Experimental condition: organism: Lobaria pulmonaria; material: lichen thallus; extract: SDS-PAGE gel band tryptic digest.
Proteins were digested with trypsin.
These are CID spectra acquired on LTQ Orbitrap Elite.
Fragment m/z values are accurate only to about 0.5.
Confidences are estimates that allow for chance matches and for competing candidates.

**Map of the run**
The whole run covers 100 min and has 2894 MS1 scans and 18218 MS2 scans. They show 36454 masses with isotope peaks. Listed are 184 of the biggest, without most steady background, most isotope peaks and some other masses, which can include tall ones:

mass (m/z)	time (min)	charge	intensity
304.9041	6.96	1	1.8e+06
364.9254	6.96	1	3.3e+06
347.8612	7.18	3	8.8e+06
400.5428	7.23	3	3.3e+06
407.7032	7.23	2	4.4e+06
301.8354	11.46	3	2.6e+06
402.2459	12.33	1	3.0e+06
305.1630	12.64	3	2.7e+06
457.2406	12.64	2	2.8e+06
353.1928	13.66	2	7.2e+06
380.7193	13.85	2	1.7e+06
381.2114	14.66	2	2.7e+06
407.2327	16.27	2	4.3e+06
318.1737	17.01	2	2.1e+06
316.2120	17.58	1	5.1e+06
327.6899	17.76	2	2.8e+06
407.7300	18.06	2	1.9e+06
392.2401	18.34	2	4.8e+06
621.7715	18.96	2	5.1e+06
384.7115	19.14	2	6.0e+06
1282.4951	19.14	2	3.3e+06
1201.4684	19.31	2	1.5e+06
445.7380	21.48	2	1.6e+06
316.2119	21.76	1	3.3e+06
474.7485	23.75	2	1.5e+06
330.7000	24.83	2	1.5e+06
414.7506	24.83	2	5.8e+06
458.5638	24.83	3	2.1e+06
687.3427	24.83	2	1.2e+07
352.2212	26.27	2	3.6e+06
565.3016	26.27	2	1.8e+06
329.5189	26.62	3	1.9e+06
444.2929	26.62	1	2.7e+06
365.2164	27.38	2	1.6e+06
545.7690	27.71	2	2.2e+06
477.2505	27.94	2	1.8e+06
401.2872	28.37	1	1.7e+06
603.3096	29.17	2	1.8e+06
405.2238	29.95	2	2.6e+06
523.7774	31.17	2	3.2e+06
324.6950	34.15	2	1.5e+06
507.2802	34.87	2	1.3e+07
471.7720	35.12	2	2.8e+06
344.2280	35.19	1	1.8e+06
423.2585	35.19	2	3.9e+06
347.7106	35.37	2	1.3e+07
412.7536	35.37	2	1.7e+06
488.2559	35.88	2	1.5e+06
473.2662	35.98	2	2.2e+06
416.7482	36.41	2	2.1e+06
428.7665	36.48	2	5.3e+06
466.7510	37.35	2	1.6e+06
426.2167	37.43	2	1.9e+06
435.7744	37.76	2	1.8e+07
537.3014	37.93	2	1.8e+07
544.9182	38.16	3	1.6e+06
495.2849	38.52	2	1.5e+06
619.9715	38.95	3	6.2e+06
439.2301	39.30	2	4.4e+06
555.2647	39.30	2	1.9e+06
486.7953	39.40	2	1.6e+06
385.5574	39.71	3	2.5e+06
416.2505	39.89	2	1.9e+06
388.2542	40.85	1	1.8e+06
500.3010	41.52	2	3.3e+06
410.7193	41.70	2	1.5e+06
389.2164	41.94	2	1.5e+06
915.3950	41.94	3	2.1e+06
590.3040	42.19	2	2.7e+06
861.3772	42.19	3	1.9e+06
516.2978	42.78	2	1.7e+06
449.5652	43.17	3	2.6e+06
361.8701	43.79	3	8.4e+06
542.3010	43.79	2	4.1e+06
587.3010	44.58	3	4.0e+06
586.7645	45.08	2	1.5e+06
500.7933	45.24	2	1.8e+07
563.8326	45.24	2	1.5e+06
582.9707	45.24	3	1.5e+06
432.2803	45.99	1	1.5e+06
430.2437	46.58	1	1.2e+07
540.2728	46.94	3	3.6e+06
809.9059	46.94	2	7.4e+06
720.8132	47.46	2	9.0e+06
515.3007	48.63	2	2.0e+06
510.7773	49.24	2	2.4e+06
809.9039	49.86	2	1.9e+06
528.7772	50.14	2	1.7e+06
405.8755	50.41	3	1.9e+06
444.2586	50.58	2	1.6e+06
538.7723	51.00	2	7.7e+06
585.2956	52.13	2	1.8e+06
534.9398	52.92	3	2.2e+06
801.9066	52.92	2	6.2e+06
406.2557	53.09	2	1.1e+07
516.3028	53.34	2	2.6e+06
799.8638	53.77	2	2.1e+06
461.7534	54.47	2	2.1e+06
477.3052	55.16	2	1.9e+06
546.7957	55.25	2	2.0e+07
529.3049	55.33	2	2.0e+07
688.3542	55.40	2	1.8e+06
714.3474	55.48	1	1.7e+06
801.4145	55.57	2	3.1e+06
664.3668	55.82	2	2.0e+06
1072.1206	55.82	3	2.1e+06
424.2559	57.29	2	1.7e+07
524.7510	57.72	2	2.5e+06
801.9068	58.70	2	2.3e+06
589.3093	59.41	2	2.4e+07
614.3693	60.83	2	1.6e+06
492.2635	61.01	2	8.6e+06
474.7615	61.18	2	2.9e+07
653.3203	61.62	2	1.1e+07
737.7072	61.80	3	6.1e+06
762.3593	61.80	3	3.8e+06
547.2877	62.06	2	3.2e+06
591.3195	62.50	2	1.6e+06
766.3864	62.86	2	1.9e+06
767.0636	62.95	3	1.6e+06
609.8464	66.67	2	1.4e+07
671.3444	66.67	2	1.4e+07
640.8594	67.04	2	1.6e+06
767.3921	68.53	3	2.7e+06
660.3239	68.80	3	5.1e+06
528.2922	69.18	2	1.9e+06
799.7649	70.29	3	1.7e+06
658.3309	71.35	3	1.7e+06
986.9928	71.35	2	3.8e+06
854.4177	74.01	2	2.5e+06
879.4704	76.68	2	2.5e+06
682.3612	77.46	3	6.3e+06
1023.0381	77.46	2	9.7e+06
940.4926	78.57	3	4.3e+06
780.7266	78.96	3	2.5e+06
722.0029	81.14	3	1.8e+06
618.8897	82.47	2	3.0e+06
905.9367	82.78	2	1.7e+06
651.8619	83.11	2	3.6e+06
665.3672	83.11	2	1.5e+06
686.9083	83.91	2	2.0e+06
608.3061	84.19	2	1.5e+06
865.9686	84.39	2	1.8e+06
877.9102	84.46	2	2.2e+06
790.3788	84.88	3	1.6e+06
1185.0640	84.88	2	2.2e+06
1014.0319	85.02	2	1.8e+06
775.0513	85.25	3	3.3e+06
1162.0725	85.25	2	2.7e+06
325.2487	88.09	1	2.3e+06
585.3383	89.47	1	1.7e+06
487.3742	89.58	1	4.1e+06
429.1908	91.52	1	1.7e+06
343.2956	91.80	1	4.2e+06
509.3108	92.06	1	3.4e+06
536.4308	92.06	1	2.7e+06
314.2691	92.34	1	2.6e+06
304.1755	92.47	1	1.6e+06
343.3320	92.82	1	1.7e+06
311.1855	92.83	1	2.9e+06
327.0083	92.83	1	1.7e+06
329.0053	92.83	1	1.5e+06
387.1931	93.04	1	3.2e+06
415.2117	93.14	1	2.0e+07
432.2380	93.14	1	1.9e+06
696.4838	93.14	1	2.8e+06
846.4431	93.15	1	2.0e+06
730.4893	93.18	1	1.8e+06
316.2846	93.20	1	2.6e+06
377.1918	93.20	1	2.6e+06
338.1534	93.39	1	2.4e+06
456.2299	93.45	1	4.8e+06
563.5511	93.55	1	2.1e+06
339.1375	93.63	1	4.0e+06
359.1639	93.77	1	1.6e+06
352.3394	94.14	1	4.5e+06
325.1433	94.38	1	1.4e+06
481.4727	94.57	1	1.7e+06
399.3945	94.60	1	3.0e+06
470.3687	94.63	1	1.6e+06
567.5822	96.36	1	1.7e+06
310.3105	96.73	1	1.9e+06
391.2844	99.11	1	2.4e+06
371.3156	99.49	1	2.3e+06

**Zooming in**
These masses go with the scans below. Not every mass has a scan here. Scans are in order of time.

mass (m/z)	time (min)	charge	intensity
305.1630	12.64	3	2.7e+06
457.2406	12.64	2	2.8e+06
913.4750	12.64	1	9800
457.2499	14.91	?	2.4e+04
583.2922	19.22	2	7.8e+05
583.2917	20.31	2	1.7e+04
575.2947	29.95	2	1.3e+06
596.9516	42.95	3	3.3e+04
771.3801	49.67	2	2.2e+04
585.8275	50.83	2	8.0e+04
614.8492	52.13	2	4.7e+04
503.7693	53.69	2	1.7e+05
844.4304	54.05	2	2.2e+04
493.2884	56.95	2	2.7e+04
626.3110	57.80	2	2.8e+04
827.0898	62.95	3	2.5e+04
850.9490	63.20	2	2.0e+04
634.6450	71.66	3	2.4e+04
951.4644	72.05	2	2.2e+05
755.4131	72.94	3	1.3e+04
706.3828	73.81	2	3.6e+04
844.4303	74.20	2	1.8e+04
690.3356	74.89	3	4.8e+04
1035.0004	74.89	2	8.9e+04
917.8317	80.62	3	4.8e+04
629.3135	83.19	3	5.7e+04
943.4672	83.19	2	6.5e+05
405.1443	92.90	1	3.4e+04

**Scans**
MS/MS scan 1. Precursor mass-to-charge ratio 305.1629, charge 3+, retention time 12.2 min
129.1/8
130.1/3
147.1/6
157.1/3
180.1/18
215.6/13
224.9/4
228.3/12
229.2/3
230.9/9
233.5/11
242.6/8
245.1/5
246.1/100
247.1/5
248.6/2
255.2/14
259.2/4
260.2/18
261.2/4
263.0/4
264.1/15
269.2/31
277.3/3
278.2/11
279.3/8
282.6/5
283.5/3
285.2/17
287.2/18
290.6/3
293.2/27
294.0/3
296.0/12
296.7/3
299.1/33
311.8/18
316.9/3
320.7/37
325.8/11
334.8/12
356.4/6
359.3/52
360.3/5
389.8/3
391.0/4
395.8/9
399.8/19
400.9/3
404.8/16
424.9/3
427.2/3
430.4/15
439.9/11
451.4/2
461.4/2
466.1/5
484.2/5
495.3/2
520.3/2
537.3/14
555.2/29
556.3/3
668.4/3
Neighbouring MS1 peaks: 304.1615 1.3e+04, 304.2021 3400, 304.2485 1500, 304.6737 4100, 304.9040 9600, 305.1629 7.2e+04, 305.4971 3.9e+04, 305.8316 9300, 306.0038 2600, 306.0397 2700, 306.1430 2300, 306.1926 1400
Peak identities:
y3 +IVK	359.3
y3^2+	180.1
y4^2+ +H	248.6
y5^2+ +G	277.3
b6	555.2
b6^2+	278.2
y8-H2O^2+	404.8
b2-H2O	157.1
b6-H2O^2+	269.2
y2 or b3	246.1
b7-H2O^2+ or y6-H2O^2+	325.8
b7^2+ or y6^2+	334.8
precursor-H2O^3+	299.1
y3 iso1	360.3
b6 iso1	556.3
Candidate sequences:
1. SSADGHIVK, 0.98

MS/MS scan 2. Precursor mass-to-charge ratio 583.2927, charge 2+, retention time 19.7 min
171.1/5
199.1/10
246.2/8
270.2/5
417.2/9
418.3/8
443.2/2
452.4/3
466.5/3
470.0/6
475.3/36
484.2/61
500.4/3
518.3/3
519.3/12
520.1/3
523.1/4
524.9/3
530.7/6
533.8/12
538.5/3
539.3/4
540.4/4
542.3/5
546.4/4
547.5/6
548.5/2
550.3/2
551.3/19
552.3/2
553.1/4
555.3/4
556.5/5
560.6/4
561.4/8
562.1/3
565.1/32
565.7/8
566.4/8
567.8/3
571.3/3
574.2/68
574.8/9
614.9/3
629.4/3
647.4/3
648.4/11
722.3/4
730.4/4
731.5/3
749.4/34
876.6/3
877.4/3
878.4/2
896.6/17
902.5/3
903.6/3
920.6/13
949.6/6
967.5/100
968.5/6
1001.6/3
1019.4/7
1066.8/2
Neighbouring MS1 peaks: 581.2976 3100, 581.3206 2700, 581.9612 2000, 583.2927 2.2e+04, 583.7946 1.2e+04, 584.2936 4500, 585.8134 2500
Peak identities:
y2 +VK	246.2
y4 +GD	418.3
y5 +T	519.3
y6 +E	648.4
y7 +T	749.4
y8 +M[Oxidation]	896.6
y9 +A	967.5
y9^2+	484.2
y10^2+ +V	533.8
b2 +VV	199.1
b3 +A	270.2
b4 +M[Oxidation]	417.2
b5 +T	518.3
b6 +E	647.4
b9 +TGD	920.6
b10 +V	1019.4
y9-H2O^2+	475.3
b5-H2O	500.4
b6-H2O	629.4
b7-H2O	730.4
b9-H2O	902.5
b10-H2O	1001.6
a2	171.1
precursor-H2O^2+	574.2
y9 iso1	968.5
Candidate sequences:
1. VVAM[Oxidation]TETGDVK, 0.99

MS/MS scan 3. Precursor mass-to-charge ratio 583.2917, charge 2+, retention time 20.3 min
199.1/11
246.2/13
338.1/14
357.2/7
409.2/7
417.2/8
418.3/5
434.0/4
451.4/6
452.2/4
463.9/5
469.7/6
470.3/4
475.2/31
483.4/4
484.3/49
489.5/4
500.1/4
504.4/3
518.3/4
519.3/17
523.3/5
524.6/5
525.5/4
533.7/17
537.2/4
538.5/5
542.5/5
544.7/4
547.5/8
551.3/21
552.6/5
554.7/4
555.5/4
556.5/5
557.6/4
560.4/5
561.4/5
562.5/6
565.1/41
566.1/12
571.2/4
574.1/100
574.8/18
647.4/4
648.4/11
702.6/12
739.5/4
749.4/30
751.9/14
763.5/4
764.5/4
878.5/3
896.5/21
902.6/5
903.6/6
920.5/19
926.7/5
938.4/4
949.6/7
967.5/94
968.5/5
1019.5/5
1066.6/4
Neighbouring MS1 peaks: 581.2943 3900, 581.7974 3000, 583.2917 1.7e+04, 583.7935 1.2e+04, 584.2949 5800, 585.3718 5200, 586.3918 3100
Same precursor as scan 2. Shared peaks include that scan's y4, y5, y6, y7, y8, y9, y9^2+ and y10^2+.
Peak identities:
y2 +VK	246.2
y4 +GD	418.3
y5 +T	519.3
y6 +E	648.4
y7 +T	749.4
y8 +M[Oxidation]	896.5
y9 +A	967.5
y9^2+	484.3
y10 +V	1066.6
y10^2+	533.7
b2 +VV	199.1
b4 +AM[Oxidation]	417.2
b5 +T	518.3
b6 +E	647.4
b9 +TGD	920.5
b10 +V	1019.5
y9-H2O	949.6
y9-H2O^2+	475.2
precursor-H2O^2+	574.1
y9 iso1	968.5
Candidate sequences:
1. VVAM[Oxidation]TETGDVK, 0.99

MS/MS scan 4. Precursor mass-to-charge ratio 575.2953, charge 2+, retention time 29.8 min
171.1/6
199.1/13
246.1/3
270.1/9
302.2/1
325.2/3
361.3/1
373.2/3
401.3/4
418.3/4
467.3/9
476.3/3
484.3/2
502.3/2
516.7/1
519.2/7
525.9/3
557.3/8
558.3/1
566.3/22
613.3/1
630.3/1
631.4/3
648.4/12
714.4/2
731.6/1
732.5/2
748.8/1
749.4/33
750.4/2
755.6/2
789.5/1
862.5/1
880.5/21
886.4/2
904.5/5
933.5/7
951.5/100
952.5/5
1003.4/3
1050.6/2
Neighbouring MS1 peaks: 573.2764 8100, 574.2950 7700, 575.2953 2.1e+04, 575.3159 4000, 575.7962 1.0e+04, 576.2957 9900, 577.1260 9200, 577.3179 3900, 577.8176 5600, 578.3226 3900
Compared with scan 3, the neutral mass is about 15.99 Da lighter. Shared peaks include scan 3's b2, y2, y4, y5, y6 and y7. Moved by the same mass, divided by the ion's charge: that scan's b9 to 904.5, b10 to 1003.4, y8 to 880.5, y9 to 951.5, y9^2+ to 476.3.
Peak identities:
y2 +VK	246.1
y3 +D	361.3
y4 +G	418.3
y5 +T	519.2
y6 +E	648.4
y7 +T	749.4
y8 +M	880.5
y9 +A	951.5
y9^2+	476.3
y10 +V	1050.6
y10^2+	525.9
b2 +VV	199.1
b3 +A	270.1
b8	789.5
b9 +D	904.5
b10 +V	1003.4
y8-H2O	862.5
y9-H2O	933.5
y9-H2O^2+	467.3
b5-H2O	484.3
b6-H2O	613.3
b7-H2O	714.4
b9-H2O	886.4
a2	171.1
a4	373.2
precursor-H2O^2+	566.3
y7 iso1	750.4
y9 iso1	952.5
Candidate sequences:
1. VVAMTETGDVK, 0.99

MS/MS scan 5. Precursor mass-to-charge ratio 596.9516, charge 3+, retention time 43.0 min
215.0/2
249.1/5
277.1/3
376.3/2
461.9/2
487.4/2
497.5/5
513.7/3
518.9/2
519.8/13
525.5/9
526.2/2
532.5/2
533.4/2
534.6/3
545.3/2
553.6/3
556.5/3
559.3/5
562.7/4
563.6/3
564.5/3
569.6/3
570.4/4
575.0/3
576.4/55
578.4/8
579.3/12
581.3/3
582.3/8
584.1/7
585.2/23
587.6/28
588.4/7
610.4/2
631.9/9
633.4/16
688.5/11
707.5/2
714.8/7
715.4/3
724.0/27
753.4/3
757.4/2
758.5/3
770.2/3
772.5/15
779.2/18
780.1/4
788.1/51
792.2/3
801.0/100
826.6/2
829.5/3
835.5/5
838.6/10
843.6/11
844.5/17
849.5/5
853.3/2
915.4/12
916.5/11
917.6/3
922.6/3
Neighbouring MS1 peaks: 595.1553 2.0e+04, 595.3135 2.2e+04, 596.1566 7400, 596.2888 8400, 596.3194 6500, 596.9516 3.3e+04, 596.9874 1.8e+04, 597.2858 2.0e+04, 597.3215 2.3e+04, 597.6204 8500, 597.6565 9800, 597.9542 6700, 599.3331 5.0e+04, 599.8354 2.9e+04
Peak identities:
y5	545.3
y8 +GHN	853.3
y10^2+ +VI	533.4
y12^2+ +VT	633.4
y13^2+ +Y	714.8
y14^2+ +N[Deamidated]	772.5
y15^2+ +G	801.0
y16^2+ +S	844.5
y7-NH3	779.2
y7-NH3 iso1	780.1
Candidate sequences:
1. TSGN[Deamidated]YVTVIGHNPDEGK, 0.95

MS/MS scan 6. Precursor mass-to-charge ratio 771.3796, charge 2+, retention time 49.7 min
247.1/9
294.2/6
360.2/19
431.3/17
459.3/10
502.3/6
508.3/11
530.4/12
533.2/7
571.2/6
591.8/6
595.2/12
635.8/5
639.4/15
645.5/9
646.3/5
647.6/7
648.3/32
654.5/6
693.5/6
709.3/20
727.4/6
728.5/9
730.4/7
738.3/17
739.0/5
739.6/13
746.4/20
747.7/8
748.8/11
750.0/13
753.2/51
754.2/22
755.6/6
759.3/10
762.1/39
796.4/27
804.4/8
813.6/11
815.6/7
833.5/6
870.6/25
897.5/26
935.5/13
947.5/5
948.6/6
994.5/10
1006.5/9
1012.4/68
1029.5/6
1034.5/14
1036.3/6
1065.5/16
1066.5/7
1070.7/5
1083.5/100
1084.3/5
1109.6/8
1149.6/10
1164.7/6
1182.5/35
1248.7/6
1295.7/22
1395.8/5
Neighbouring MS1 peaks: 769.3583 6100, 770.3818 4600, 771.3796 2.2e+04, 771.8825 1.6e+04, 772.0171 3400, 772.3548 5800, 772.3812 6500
Peak identities:
y2 +M[Oxidation]K	294.2
y4 +DV	508.3
y5 +S	595.2
y6 +N	709.3
y7 +S	796.4
y8 +T	897.5
y9 +D	1012.4
y10 +A	1083.5
y11 +V	1182.5
y11^2+	591.8
y12 +L	1295.7
y12^2+	648.3
b2 +FV	247.1
b3 +L	360.2
b4 +V	459.3
b5 +A	530.4
b6 +D	645.5
b7 +T	746.4
b8 +S	833.5
b9 +N	947.5
b10 +S	1034.5
b11 +D	1149.6
b12 +V	1248.7
b13 +M[Oxidation]	1395.8
y10-H2O	1065.5
y10-H2O^2+	533.2
y11-H2O	1164.7
y12-H2O^2+	639.4
a4	431.3
a5	502.3
a10	1006.5
precursor-H2O^2+	762.1
y10 iso1	1084.3
Candidate sequences:
1. FVLVADTSNSDVM[Oxidation]K, 0.99

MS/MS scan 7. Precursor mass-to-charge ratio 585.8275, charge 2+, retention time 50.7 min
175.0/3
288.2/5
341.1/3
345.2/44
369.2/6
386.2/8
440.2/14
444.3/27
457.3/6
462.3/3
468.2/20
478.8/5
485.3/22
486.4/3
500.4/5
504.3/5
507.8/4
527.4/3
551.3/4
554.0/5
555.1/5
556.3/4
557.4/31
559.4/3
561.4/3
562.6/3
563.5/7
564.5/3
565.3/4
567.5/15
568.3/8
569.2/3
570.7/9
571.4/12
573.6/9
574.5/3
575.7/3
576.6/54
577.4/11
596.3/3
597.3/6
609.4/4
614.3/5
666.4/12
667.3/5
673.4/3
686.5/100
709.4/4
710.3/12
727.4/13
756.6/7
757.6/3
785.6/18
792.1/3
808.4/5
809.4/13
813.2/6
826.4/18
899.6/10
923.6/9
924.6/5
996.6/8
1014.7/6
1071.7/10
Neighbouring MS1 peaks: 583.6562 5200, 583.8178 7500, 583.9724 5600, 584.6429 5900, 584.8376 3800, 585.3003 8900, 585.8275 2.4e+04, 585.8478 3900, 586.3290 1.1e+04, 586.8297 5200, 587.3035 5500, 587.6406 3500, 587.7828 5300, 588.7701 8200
Peak identities:
y1 +R	175.0
y2 +I	288.2
y3 +G	345.2
y4 +V	444.3
y5 +L	557.4
y6 +E	686.5
y7 +V	785.6
y8 +N	899.6
y9 +D	1014.7
y9^2+	507.8
y10 +G	1071.7
b4	386.2
b5 +V	485.3
b6 +E	614.3
b7 +L	727.4
b8 +V	826.4
b4-NH3	369.2
b5-NH3	468.2
b6-H2O	596.3
b6-NH3	597.3
b7-H2O	709.4
b7-NH3	710.3
b8-H2O	808.4
b8-NH3	809.4
a5	457.3
precursor-H2O^2+	576.6
b5 iso1	486.4
Candidate sequences:
1. VGDNVELVGIR, 0.99

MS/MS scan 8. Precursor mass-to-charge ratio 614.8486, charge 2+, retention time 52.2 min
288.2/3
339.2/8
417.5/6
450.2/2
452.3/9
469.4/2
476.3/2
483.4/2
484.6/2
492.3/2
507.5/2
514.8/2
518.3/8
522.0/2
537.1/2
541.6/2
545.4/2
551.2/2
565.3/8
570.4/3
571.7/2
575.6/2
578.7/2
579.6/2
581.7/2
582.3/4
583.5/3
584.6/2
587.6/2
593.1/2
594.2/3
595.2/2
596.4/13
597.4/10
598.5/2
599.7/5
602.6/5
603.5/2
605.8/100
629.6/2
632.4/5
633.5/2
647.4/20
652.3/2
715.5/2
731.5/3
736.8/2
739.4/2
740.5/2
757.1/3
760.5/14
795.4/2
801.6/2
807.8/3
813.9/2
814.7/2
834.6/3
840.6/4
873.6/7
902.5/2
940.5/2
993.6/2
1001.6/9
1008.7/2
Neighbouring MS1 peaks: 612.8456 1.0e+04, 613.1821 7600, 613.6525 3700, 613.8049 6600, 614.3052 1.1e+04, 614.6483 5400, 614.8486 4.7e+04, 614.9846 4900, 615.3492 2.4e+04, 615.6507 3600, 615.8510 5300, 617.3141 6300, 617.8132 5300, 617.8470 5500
Peak identities:
y2 +IR	288.2
y4 +TE	518.3
y5 +E	647.4
y6 +L	760.5
y7 +L	873.6
y8 +Q	1001.6
b5	582.3
b3-NH3	339.2
b4-NH3	452.3
b5-NH3	565.3
precursor-H2O^2+	605.8
Candidate sequences:
1. QVQLLETEIR, 0.99

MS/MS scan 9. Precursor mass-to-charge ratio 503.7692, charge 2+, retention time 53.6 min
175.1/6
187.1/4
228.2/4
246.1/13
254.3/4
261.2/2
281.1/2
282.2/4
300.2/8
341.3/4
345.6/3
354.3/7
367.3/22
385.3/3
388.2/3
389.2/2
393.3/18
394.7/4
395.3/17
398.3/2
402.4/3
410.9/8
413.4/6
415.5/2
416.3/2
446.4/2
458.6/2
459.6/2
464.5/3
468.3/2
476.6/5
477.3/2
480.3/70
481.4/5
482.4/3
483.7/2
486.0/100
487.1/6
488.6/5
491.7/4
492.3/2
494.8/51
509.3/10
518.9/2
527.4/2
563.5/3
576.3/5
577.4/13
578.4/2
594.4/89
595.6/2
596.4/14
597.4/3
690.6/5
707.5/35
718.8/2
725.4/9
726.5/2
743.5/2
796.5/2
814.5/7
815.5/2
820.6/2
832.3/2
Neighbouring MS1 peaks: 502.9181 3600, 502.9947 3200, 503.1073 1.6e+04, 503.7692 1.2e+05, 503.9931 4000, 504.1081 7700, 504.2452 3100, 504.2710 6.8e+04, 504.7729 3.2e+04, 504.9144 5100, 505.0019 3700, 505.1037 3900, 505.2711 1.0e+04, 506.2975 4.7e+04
Peak identities:
y1 +R	175.1
y2 +A	246.1
y3 +F	393.3
y4 +S	480.3
y5 +N	594.4
y6 +L	707.5
y6^2+	354.3
y7^2+ +L	410.9
b2 +EG	187.1
b3 +L	300.2
b4 +L	413.4
b5 +N	527.4
y2-H2O	228.2
y5-H2O	576.3
y5-NH3	577.4
b3-H2O	282.2
b4-H2O	395.3
b5-H2O	509.3
b6-H2O	596.4
b8-H2O	814.5
a4	385.3
precursor-H2O^2+	494.8
y4 iso1	481.4
y5-NH3 iso1	578.4
y5 iso1	595.6
Candidate sequences:
1. EGLLNSFAR, 0.99

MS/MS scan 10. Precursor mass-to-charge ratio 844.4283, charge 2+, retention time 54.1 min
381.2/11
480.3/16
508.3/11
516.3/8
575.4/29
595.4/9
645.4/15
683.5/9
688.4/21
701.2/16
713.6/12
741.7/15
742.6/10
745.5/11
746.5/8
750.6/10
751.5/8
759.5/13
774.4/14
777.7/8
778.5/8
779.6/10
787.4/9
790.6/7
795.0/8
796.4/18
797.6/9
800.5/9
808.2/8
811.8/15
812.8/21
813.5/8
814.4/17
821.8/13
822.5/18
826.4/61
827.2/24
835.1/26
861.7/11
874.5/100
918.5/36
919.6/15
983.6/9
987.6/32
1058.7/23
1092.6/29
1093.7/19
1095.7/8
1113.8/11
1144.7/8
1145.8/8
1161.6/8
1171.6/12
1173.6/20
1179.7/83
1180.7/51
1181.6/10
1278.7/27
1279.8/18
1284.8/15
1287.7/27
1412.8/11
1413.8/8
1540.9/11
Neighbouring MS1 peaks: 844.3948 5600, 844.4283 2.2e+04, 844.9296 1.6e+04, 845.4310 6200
Peak identities:
y5	575.4
y6 +I	688.4
y7 +A	759.5
y8 +N[Deamidated]	874.5
y9 +L	987.6
y10 +A	1058.7
y11 +D	1173.6
y12 +N	1287.7
y14^2+ +VL	750.6
b8	814.4
b11 +N[Deamidated]AI	1113.8
b14 +NNA	1412.8
b7-H2O	683.5
b8-H2O	796.4
b10-NH3	983.6
b11-H2O	1095.7
b7 or y13^2+	701.2
b8-H2O iso1	797.6
b14 iso1	1413.8
Candidate sequences:
1. TSVLNDALN[Deamidated]AINNAEK, 0.99

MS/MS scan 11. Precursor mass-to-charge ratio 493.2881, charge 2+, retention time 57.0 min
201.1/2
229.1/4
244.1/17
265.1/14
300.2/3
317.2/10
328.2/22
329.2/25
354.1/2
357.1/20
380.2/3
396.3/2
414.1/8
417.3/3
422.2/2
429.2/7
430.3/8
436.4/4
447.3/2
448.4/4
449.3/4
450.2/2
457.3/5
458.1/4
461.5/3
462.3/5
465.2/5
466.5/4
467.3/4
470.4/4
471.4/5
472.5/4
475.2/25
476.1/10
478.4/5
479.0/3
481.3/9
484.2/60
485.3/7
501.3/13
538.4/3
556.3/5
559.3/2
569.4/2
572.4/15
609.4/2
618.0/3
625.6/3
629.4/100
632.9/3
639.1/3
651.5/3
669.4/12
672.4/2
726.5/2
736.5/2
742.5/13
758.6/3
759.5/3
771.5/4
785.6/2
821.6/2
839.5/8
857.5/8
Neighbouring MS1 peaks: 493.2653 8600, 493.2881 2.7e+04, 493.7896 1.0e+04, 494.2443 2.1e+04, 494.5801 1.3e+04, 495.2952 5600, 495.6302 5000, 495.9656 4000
Peak identities:
y3 +GLK	317.2
y4 +L	430.3
y5 +A	501.3
y6 +A	572.4
y7 +G	629.4
y8 +L	742.5
y9 +D	857.5
b3 +AGD	244.1
b4 +L	357.1
b5 +G	414.1
b7 +AA	556.3
b8 +L	669.4
b9 +G	726.5
y3-NH3	300.2
b5-H2O	396.3
a4	329.2
precursor-H2O^2+	484.2
Candidate sequences:
1. AGDLGAALGLK, 0.99

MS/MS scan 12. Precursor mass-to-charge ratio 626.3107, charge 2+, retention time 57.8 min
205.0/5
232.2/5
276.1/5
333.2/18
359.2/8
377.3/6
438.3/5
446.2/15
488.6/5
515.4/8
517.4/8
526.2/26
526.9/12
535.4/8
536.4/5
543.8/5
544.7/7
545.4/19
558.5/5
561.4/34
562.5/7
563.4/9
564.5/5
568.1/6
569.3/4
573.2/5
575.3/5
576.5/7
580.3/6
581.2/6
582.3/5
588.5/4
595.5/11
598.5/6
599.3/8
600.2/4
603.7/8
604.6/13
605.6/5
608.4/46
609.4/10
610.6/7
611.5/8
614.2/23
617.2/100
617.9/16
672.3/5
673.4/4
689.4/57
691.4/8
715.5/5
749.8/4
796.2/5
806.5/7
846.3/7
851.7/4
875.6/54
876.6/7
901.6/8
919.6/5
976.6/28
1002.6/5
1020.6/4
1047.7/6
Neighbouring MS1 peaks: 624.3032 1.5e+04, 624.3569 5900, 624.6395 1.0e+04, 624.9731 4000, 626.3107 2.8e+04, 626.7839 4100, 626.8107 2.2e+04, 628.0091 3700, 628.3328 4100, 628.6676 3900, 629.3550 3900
Peak identities:
y2 +GR	232.2
y3 +T	333.2
y4 +I	446.2
y5 +D	561.4
y6 +Q	689.4
y7 +W	875.6
y7^2+	438.3
y8 +T	976.6
y9 +A	1047.7
b4	377.3
b5 +W	563.4
b6 +Q	691.4
b7 +D	806.5
b8 +I	919.6
b9 +T	1020.6
y6-NH3	672.3
y9-H2O^2+	515.4
b4-H2O	359.2
b5-H2O	545.4
b8-H2O	901.6
b9-H2O	1002.6
a5	535.4
precursor-H2O^2+	617.2
y5 iso1	562.5
y7 iso1	876.6
Candidate sequences:
1. FGATWQDITGR, 0.99

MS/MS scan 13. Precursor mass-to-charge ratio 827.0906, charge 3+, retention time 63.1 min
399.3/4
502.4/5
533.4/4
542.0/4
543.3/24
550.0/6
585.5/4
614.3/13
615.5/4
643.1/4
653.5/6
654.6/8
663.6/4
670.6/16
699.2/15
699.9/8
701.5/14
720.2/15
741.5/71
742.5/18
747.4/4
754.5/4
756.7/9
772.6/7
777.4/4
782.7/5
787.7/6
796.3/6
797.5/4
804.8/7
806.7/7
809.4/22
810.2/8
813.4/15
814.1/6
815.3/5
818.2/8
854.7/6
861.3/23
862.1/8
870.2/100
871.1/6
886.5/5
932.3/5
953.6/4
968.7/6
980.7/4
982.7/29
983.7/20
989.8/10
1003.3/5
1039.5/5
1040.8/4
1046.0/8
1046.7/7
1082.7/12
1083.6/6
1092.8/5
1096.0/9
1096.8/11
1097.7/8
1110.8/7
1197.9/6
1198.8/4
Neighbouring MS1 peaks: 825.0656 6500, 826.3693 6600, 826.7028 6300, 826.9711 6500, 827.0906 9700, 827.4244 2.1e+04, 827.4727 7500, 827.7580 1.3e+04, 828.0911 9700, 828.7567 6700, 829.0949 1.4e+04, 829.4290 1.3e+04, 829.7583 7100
Peak identities:
y19^2+	813.4
b14^2+	699.2
b22^2+	989.8
b24^2+ +GE	1082.7
Candidate sequences:
1. DRIANPDAYAAAAPAAAAPAAGGEAPK via the M+1 peak, 0.35
2. something unlisted, 0.65

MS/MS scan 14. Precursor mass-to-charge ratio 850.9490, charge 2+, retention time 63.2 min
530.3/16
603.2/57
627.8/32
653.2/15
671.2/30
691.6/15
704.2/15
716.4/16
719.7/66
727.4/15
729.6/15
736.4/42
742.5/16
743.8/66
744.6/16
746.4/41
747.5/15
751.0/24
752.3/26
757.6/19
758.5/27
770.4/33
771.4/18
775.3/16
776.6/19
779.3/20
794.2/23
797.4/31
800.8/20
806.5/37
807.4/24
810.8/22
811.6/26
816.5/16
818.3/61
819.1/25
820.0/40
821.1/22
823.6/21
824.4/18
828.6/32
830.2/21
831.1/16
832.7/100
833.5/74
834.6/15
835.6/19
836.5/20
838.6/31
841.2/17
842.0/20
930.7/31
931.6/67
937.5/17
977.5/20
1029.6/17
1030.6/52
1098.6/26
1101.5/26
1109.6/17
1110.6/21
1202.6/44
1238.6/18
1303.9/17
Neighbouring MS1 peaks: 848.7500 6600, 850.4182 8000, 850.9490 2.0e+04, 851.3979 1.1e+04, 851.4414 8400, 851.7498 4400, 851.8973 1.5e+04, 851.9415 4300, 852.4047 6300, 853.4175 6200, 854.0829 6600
Peak identities:
y7	704.2
y8 +N	818.3
y9 +I	931.6
y10 +V	1030.6
y11 +A	1101.5
y12 +T	1202.6
b7	671.2
b8 +V	770.4
b7-H2O	653.2
b8-H2O	752.3
precursor-H2O^2+	842.0
b8 iso1	771.4
y8 iso1	819.1
Candidate sequences:
1. AQDAITAVINSADVQGK, 0.85
2. something unlisted, 0.15

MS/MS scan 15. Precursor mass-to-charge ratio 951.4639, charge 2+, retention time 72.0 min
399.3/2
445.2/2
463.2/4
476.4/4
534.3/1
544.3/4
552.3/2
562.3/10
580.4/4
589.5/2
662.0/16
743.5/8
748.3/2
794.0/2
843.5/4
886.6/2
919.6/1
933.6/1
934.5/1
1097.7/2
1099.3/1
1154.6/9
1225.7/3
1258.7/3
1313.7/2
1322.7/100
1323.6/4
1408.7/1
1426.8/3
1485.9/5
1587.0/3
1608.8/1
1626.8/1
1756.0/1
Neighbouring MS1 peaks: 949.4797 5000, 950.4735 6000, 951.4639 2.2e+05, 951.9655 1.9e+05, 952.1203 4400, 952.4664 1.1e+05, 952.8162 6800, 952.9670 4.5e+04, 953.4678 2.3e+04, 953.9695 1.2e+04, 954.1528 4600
Peak identities:
y4	476.4
y5 +I	589.5
y10	1154.6
y11 +A	1225.7
y12 +P	1322.7
y12^2+	662.0
y13 +Y	1485.9
y13^2+	743.5
y14 +T	1587.0
y14^2+	794.0
y12 iso1	1323.6
Candidate sequences:
1. TDPTYPAGFM[Oxidation]DVISIEK via the M+2 peak, 0.99

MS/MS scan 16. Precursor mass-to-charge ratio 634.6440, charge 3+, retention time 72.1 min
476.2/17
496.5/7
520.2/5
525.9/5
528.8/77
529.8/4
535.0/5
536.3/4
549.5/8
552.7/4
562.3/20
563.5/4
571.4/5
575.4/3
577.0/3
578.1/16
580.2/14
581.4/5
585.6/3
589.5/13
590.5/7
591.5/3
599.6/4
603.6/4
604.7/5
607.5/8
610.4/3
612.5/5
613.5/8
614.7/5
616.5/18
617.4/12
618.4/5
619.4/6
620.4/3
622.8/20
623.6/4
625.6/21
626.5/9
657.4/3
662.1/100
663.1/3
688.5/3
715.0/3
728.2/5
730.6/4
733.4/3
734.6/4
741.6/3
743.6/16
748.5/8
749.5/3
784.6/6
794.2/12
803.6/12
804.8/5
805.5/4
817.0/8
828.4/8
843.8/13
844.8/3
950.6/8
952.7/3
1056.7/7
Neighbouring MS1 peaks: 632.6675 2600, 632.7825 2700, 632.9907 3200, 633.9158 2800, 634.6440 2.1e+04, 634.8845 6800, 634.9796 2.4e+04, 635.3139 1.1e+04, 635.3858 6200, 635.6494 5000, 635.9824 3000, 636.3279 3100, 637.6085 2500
Peak identities:
y5	589.5
y6 +V	688.5
y7 +D	803.6
y10^2+ +GFM[Oxidation]	578.1
y11^2+ +A	613.5
y12^2+ +P	662.1
y13^2+ +Y	743.6
y14^2+ +T	794.2
Candidate sequences:
1. TDPTYPAGFM[Oxidation]DVISIEK via the M+2 peak, 0.99

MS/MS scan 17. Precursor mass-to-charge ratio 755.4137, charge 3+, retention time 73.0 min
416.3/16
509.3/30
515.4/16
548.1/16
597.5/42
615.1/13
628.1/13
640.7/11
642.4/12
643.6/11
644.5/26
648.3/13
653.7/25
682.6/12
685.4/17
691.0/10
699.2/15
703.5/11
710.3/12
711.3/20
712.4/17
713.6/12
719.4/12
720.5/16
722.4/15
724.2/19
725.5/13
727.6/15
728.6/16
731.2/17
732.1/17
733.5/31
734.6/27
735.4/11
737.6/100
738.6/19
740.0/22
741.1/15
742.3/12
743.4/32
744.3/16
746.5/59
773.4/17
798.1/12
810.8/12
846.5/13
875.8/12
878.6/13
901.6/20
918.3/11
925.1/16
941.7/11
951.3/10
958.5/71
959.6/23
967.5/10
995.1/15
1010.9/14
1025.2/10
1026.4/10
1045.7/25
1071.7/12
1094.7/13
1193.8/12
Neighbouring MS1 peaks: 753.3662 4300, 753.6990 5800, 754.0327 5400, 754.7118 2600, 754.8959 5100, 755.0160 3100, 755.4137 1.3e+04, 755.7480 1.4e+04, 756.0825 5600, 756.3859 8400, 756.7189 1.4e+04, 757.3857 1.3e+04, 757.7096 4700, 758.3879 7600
Peak identities: no ion series assigned
Candidate sequences: unassigned

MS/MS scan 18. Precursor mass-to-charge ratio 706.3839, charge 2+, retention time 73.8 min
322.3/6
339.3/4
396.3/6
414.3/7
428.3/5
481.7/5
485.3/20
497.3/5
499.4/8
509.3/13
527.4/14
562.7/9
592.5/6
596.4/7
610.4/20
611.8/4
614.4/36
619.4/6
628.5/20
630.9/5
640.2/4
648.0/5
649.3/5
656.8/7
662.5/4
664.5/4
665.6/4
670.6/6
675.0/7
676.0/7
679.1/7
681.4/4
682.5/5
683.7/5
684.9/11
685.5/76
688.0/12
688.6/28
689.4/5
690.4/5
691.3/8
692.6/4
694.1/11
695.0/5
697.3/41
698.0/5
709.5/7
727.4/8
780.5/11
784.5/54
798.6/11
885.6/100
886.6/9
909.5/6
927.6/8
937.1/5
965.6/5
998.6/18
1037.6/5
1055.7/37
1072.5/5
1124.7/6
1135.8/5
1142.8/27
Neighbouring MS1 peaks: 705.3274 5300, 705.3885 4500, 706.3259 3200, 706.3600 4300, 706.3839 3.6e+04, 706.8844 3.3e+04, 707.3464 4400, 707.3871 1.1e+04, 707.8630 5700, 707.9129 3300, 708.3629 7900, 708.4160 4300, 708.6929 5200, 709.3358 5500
Peak identities:
y2 +FR	322.3
y3 +Y	485.3
y4 +E	614.4
y5 +A	685.5
y6 +V	784.5
y7 +T	885.6
y8 +L	998.6
y9 +G	1055.7
y10 +S	1142.8
b5	414.3
b6 +L	527.4
b8 +TV	727.4
b9 +A	798.6
b10 +E	927.6
y4-H2O	596.4
y9-H2O	1037.6
y10-H2O	1124.7
b4-H2O	339.3
b5-H2O	396.3
b6-H2O	509.3
b7-H2O	610.4
b8-H2O	709.5
b9-H2O	780.5
b10-H2O	909.5
b7 or y11^2+	628.5
precursor-H2O^2+	697.3
y7 iso1	886.6
Candidate sequences:
1. VGLSGLTVAEYFR, 0.99

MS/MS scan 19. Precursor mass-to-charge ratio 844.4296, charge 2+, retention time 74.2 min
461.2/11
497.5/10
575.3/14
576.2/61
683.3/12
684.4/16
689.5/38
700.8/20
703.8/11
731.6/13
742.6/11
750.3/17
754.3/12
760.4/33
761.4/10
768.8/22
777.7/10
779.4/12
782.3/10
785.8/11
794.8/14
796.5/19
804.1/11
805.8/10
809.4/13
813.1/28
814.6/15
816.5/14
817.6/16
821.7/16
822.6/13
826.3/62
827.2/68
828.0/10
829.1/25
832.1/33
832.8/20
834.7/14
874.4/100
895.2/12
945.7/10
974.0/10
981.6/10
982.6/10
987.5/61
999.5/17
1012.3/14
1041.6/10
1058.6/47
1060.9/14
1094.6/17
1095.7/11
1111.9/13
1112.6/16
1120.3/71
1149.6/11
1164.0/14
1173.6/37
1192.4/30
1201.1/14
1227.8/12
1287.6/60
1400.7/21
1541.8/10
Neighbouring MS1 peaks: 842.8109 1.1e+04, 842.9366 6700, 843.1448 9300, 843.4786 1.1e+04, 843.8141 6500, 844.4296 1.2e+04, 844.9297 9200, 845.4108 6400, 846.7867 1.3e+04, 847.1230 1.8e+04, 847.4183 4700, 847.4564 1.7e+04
The same precursor as scan 10, but 20 min later. A modification may sit on another residue here, which would move the fragments between the two sites. Recurring here: scan 10's y8, y9, y10, y11, y12 and y14^2+.
Peak identities:
y4	461.2
y5 +N[Deamidated]	576.2
y6 +I	689.5
y7 +A	760.4
y8 +N	874.4
y9 +L	987.5
y10 +A	1058.6
y11 +D	1173.6
y12 +N	1287.6
y13 +L	1400.7
y13^2+	700.8
y14^2+ +V	750.3
b10	999.5
b11 +I	1112.6
b12 +N[Deamidated]	1227.8
b15 +NAE	1541.8
y10-NH3	1041.6
b7-H2O	683.3
b7-NH3	684.4
b8-H2O	796.5
b10-H2O	981.6
b11-H2O	1094.6
y7 iso1	761.4
b11-H2O iso1	1095.7
Candidate sequences:
1. TSVLNDALNAIN[Deamidated]NAEK, 0.95
2. TSVLNDALNAINN[Deamidated]AEK, 0.05
Too few site-determining ions to place the modification firmly.

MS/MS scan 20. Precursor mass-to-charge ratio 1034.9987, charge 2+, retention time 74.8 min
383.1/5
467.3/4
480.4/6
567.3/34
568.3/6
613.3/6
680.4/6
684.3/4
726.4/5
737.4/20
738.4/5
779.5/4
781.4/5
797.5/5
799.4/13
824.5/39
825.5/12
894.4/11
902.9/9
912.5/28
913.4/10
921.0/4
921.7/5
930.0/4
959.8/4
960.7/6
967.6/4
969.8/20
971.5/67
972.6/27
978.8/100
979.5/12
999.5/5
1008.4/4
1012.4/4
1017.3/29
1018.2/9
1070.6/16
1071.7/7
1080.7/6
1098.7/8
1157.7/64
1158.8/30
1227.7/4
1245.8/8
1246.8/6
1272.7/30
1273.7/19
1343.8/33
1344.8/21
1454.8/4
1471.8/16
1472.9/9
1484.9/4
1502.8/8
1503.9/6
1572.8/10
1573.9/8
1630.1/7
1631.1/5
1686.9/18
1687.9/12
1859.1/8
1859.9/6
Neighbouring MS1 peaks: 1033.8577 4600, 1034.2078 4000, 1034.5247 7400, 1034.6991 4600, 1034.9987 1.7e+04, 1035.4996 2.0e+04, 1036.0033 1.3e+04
Peak identities:
y4	480.4
y5 +S	567.3
y6 +I	680.4
y7 +G	737.4
y8 +S	824.5
y9 +F	971.5
y10 +V	1070.6
y11 +S	1157.7
y12 +D	1272.7
y13 +A	1343.8
y14 +Q	1471.8
y15 +T	1572.8
y17 +GG	1686.9
y19 +GD	1859.1
y19^2+	930.0
y20^2+ +P	978.8
b8	726.4
b9 +A	797.5
b10 +D	912.5
b11 +S	999.5
b12 +V	1098.7
b13 +F	1245.8
b16 +SGI	1502.8
y14-NH3	1454.8
y19-H2O^2+	921.0
b9-H2O	779.5
b10-H2O	894.4
b13-H2O	1227.7
b16-H2O	1484.9
y5 iso1	568.3
y7 iso1	738.4
y8 iso1	825.5
b10 iso1	913.4
y9 iso1	972.6
y10 iso1	1071.7
y11 iso1	1158.8
b13 iso1	1246.8
y12 iso1	1273.7
y13 iso1	1344.8
y14 iso1	1472.9
b16 iso1	1503.9
y15 iso1	1573.9
y17 iso1	1687.9
y19 iso1	1859.9
Candidate sequences:
1. LPGDGGTQADSVFSGISTFGR, 0.99

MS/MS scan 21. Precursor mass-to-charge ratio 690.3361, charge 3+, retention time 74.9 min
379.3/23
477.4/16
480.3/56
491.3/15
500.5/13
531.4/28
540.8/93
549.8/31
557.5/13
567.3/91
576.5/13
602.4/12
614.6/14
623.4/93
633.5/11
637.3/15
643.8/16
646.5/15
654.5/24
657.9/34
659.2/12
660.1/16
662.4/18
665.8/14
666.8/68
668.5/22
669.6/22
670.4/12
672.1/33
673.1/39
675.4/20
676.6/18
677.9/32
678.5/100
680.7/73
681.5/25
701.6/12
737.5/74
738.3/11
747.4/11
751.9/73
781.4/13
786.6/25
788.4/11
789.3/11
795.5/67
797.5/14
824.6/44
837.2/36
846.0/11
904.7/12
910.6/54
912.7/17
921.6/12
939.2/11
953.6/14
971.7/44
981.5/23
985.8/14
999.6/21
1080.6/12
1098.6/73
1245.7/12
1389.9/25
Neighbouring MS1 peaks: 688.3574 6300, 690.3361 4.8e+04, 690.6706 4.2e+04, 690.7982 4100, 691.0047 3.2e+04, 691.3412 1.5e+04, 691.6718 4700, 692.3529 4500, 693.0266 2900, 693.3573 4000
The same neutral mass as scan 20, at another charge and at about the same time. Shared peaks include scan 20's b12, b13, y4, y5, y6, y7, y8 and y9.
Peak identities:
y3 +FGR	379.3
y4 +T	480.3
y5 +S	567.3
y6 +I	680.7
y7 +G	737.5
y8 +S	824.6
y9 +F	971.7
y12^2+ +DSV	637.3
b9	797.5
b10 +D	912.7
b11 +S	999.6
b11^2+	500.5
b12 +V	1098.6
b12^2+	549.8
b13 +F	1245.7
b13^2+	623.4
b14^2+ +S	666.8
b15 +G	1389.9
b16^2+ +I	751.9
b17^2+ +S	795.5
b18^2+ +T	846.0
y6-H2O	662.4
y9-H2O	953.6
b11-H2O	981.5
b12-H2O	1080.6
b12-H2O^2+	540.8
b13-H2O^2+	614.6
b14-H2O^2+	657.9
b18-H2O^2+	837.2
b19-H2O^2+	910.6
b20-H2O^2+	939.2
y6 iso1	681.5
Candidate sequences:
1. LPGDGGTQADSVFSGISTFGR, 0.99

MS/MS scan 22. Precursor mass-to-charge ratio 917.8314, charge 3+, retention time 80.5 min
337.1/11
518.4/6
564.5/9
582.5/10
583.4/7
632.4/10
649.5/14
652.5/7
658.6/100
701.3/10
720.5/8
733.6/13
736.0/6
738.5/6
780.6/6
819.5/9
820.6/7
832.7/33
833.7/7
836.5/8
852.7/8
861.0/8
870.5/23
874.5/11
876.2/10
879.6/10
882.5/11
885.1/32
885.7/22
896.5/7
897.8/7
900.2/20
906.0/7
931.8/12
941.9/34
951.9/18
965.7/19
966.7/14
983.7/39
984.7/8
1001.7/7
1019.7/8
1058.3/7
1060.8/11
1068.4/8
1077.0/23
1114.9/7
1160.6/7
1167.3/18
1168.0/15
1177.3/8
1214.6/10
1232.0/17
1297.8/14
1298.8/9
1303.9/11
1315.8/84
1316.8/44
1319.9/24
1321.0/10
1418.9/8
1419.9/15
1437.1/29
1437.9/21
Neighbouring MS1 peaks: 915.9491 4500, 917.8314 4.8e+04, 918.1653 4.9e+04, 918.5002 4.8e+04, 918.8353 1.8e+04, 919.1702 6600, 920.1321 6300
Peak identities:
y7	832.7
y8 +V	931.8
y12	1315.8
y12^2+	658.6
y16^2+	836.5
y17^2+ +P	885.1
y18^2+ +L	941.9
y21^2+ +GNV	1077.0
b9	870.5
b10 +L	983.7
b15	1437.1
y12-H2O	1297.8
y17-H2O^2+	876.2
b6-H2O	582.5
b9-H2O	852.7
b10-H2O	965.7
b15-H2O	1418.9
b20-H2O^2+	951.9
y7 iso1	833.7
b10 iso1	984.7
y12-H2O iso1	1298.8
y12 iso1	1316.8
b15 iso1	1437.9
Candidate sequences:
1. NASLTIGNVLPLGSVPEGTVITNVEEK, 0.90

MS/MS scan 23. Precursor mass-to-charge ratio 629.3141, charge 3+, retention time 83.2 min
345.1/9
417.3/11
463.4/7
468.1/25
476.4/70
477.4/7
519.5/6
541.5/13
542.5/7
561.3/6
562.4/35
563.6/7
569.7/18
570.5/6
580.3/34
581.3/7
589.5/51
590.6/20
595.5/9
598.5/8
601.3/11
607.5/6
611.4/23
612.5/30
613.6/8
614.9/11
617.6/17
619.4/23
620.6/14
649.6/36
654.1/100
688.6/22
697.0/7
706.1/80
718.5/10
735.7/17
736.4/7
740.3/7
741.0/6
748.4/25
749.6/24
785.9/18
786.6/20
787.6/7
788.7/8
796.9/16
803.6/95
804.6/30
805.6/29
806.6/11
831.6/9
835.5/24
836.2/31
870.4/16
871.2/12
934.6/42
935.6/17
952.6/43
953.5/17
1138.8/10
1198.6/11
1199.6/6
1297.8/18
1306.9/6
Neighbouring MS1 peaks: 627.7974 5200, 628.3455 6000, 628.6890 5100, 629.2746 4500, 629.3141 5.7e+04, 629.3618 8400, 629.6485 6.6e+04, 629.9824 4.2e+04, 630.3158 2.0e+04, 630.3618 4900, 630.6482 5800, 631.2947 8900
Peak identities:
y4	476.4
y5 +I	589.5
y6 +V	688.6
y6^2+	345.1
y7 +D	803.6
y8 +M	934.6
y8^2+	468.1
y12	1306.9
y12^2+	654.1
y13^2+ +Y	735.7
y14^2+ +T	785.9
b14^2+	748.4
b10^2+ or y9^2+	541.5
y4 iso1	477.4
y5 iso1	590.6
y7 iso1	804.6
y8 iso1	935.6
Candidate sequences:
1. TDPTYPAGFMDVISIEK via the M+2 peak, 0.90

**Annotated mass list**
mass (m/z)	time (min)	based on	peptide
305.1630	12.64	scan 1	SSADGHIVK
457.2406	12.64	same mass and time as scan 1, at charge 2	SSADGHIVK
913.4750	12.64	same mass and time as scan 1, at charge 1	SSADGHIVK
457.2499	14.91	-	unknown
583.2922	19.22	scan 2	VVAM[Oxidation]TETGDVK
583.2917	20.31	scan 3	VVAM[Oxidation]TETGDVK
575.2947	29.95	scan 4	VVAMTETGDVK
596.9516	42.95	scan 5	TSGN[Deamidated]YVTVIGHNPDEGK
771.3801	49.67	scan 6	FVLVADTSNSDVM[Oxidation]K
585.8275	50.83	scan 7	VGDNVELVGIR
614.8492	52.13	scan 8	QVQLLETEIR
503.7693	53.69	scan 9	EGLLNSFAR
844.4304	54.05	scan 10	TSVLNDALN[Deamidated]AINNAEK
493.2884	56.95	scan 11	AGDLGAALGLK
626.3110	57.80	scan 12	FGATWQDITGR
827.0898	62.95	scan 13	DRIANPDAYAAAAPAAAAPAAGGEAPK via the M+1 peak (only a guess)
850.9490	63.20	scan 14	AQDAITAVINSADVQGK
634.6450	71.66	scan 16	TDPTYPAGFM[Oxidation]DVISIEK via the M+2 peak
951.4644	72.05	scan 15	TDPTYPAGFM[Oxidation]DVISIEK via the M+2 peak
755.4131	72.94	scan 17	unknown
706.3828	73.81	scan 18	VGLSGLTVAEYFR
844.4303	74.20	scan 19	TSVLNDALNAIN[Deamidated]NAEK (site uncertain)
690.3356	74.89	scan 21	LPGDGGTQADSVFSGISTFGR
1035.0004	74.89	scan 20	LPGDGGTQADSVFSGISTFGR
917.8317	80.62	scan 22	NASLTIGNVLPLGSVPEGTVITNVEEK
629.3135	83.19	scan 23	TDPTYPAGFMDVISIEK via the M+2 peak
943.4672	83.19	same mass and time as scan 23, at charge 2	TDPTYPAGFMDVISIEK via the M+2 peak
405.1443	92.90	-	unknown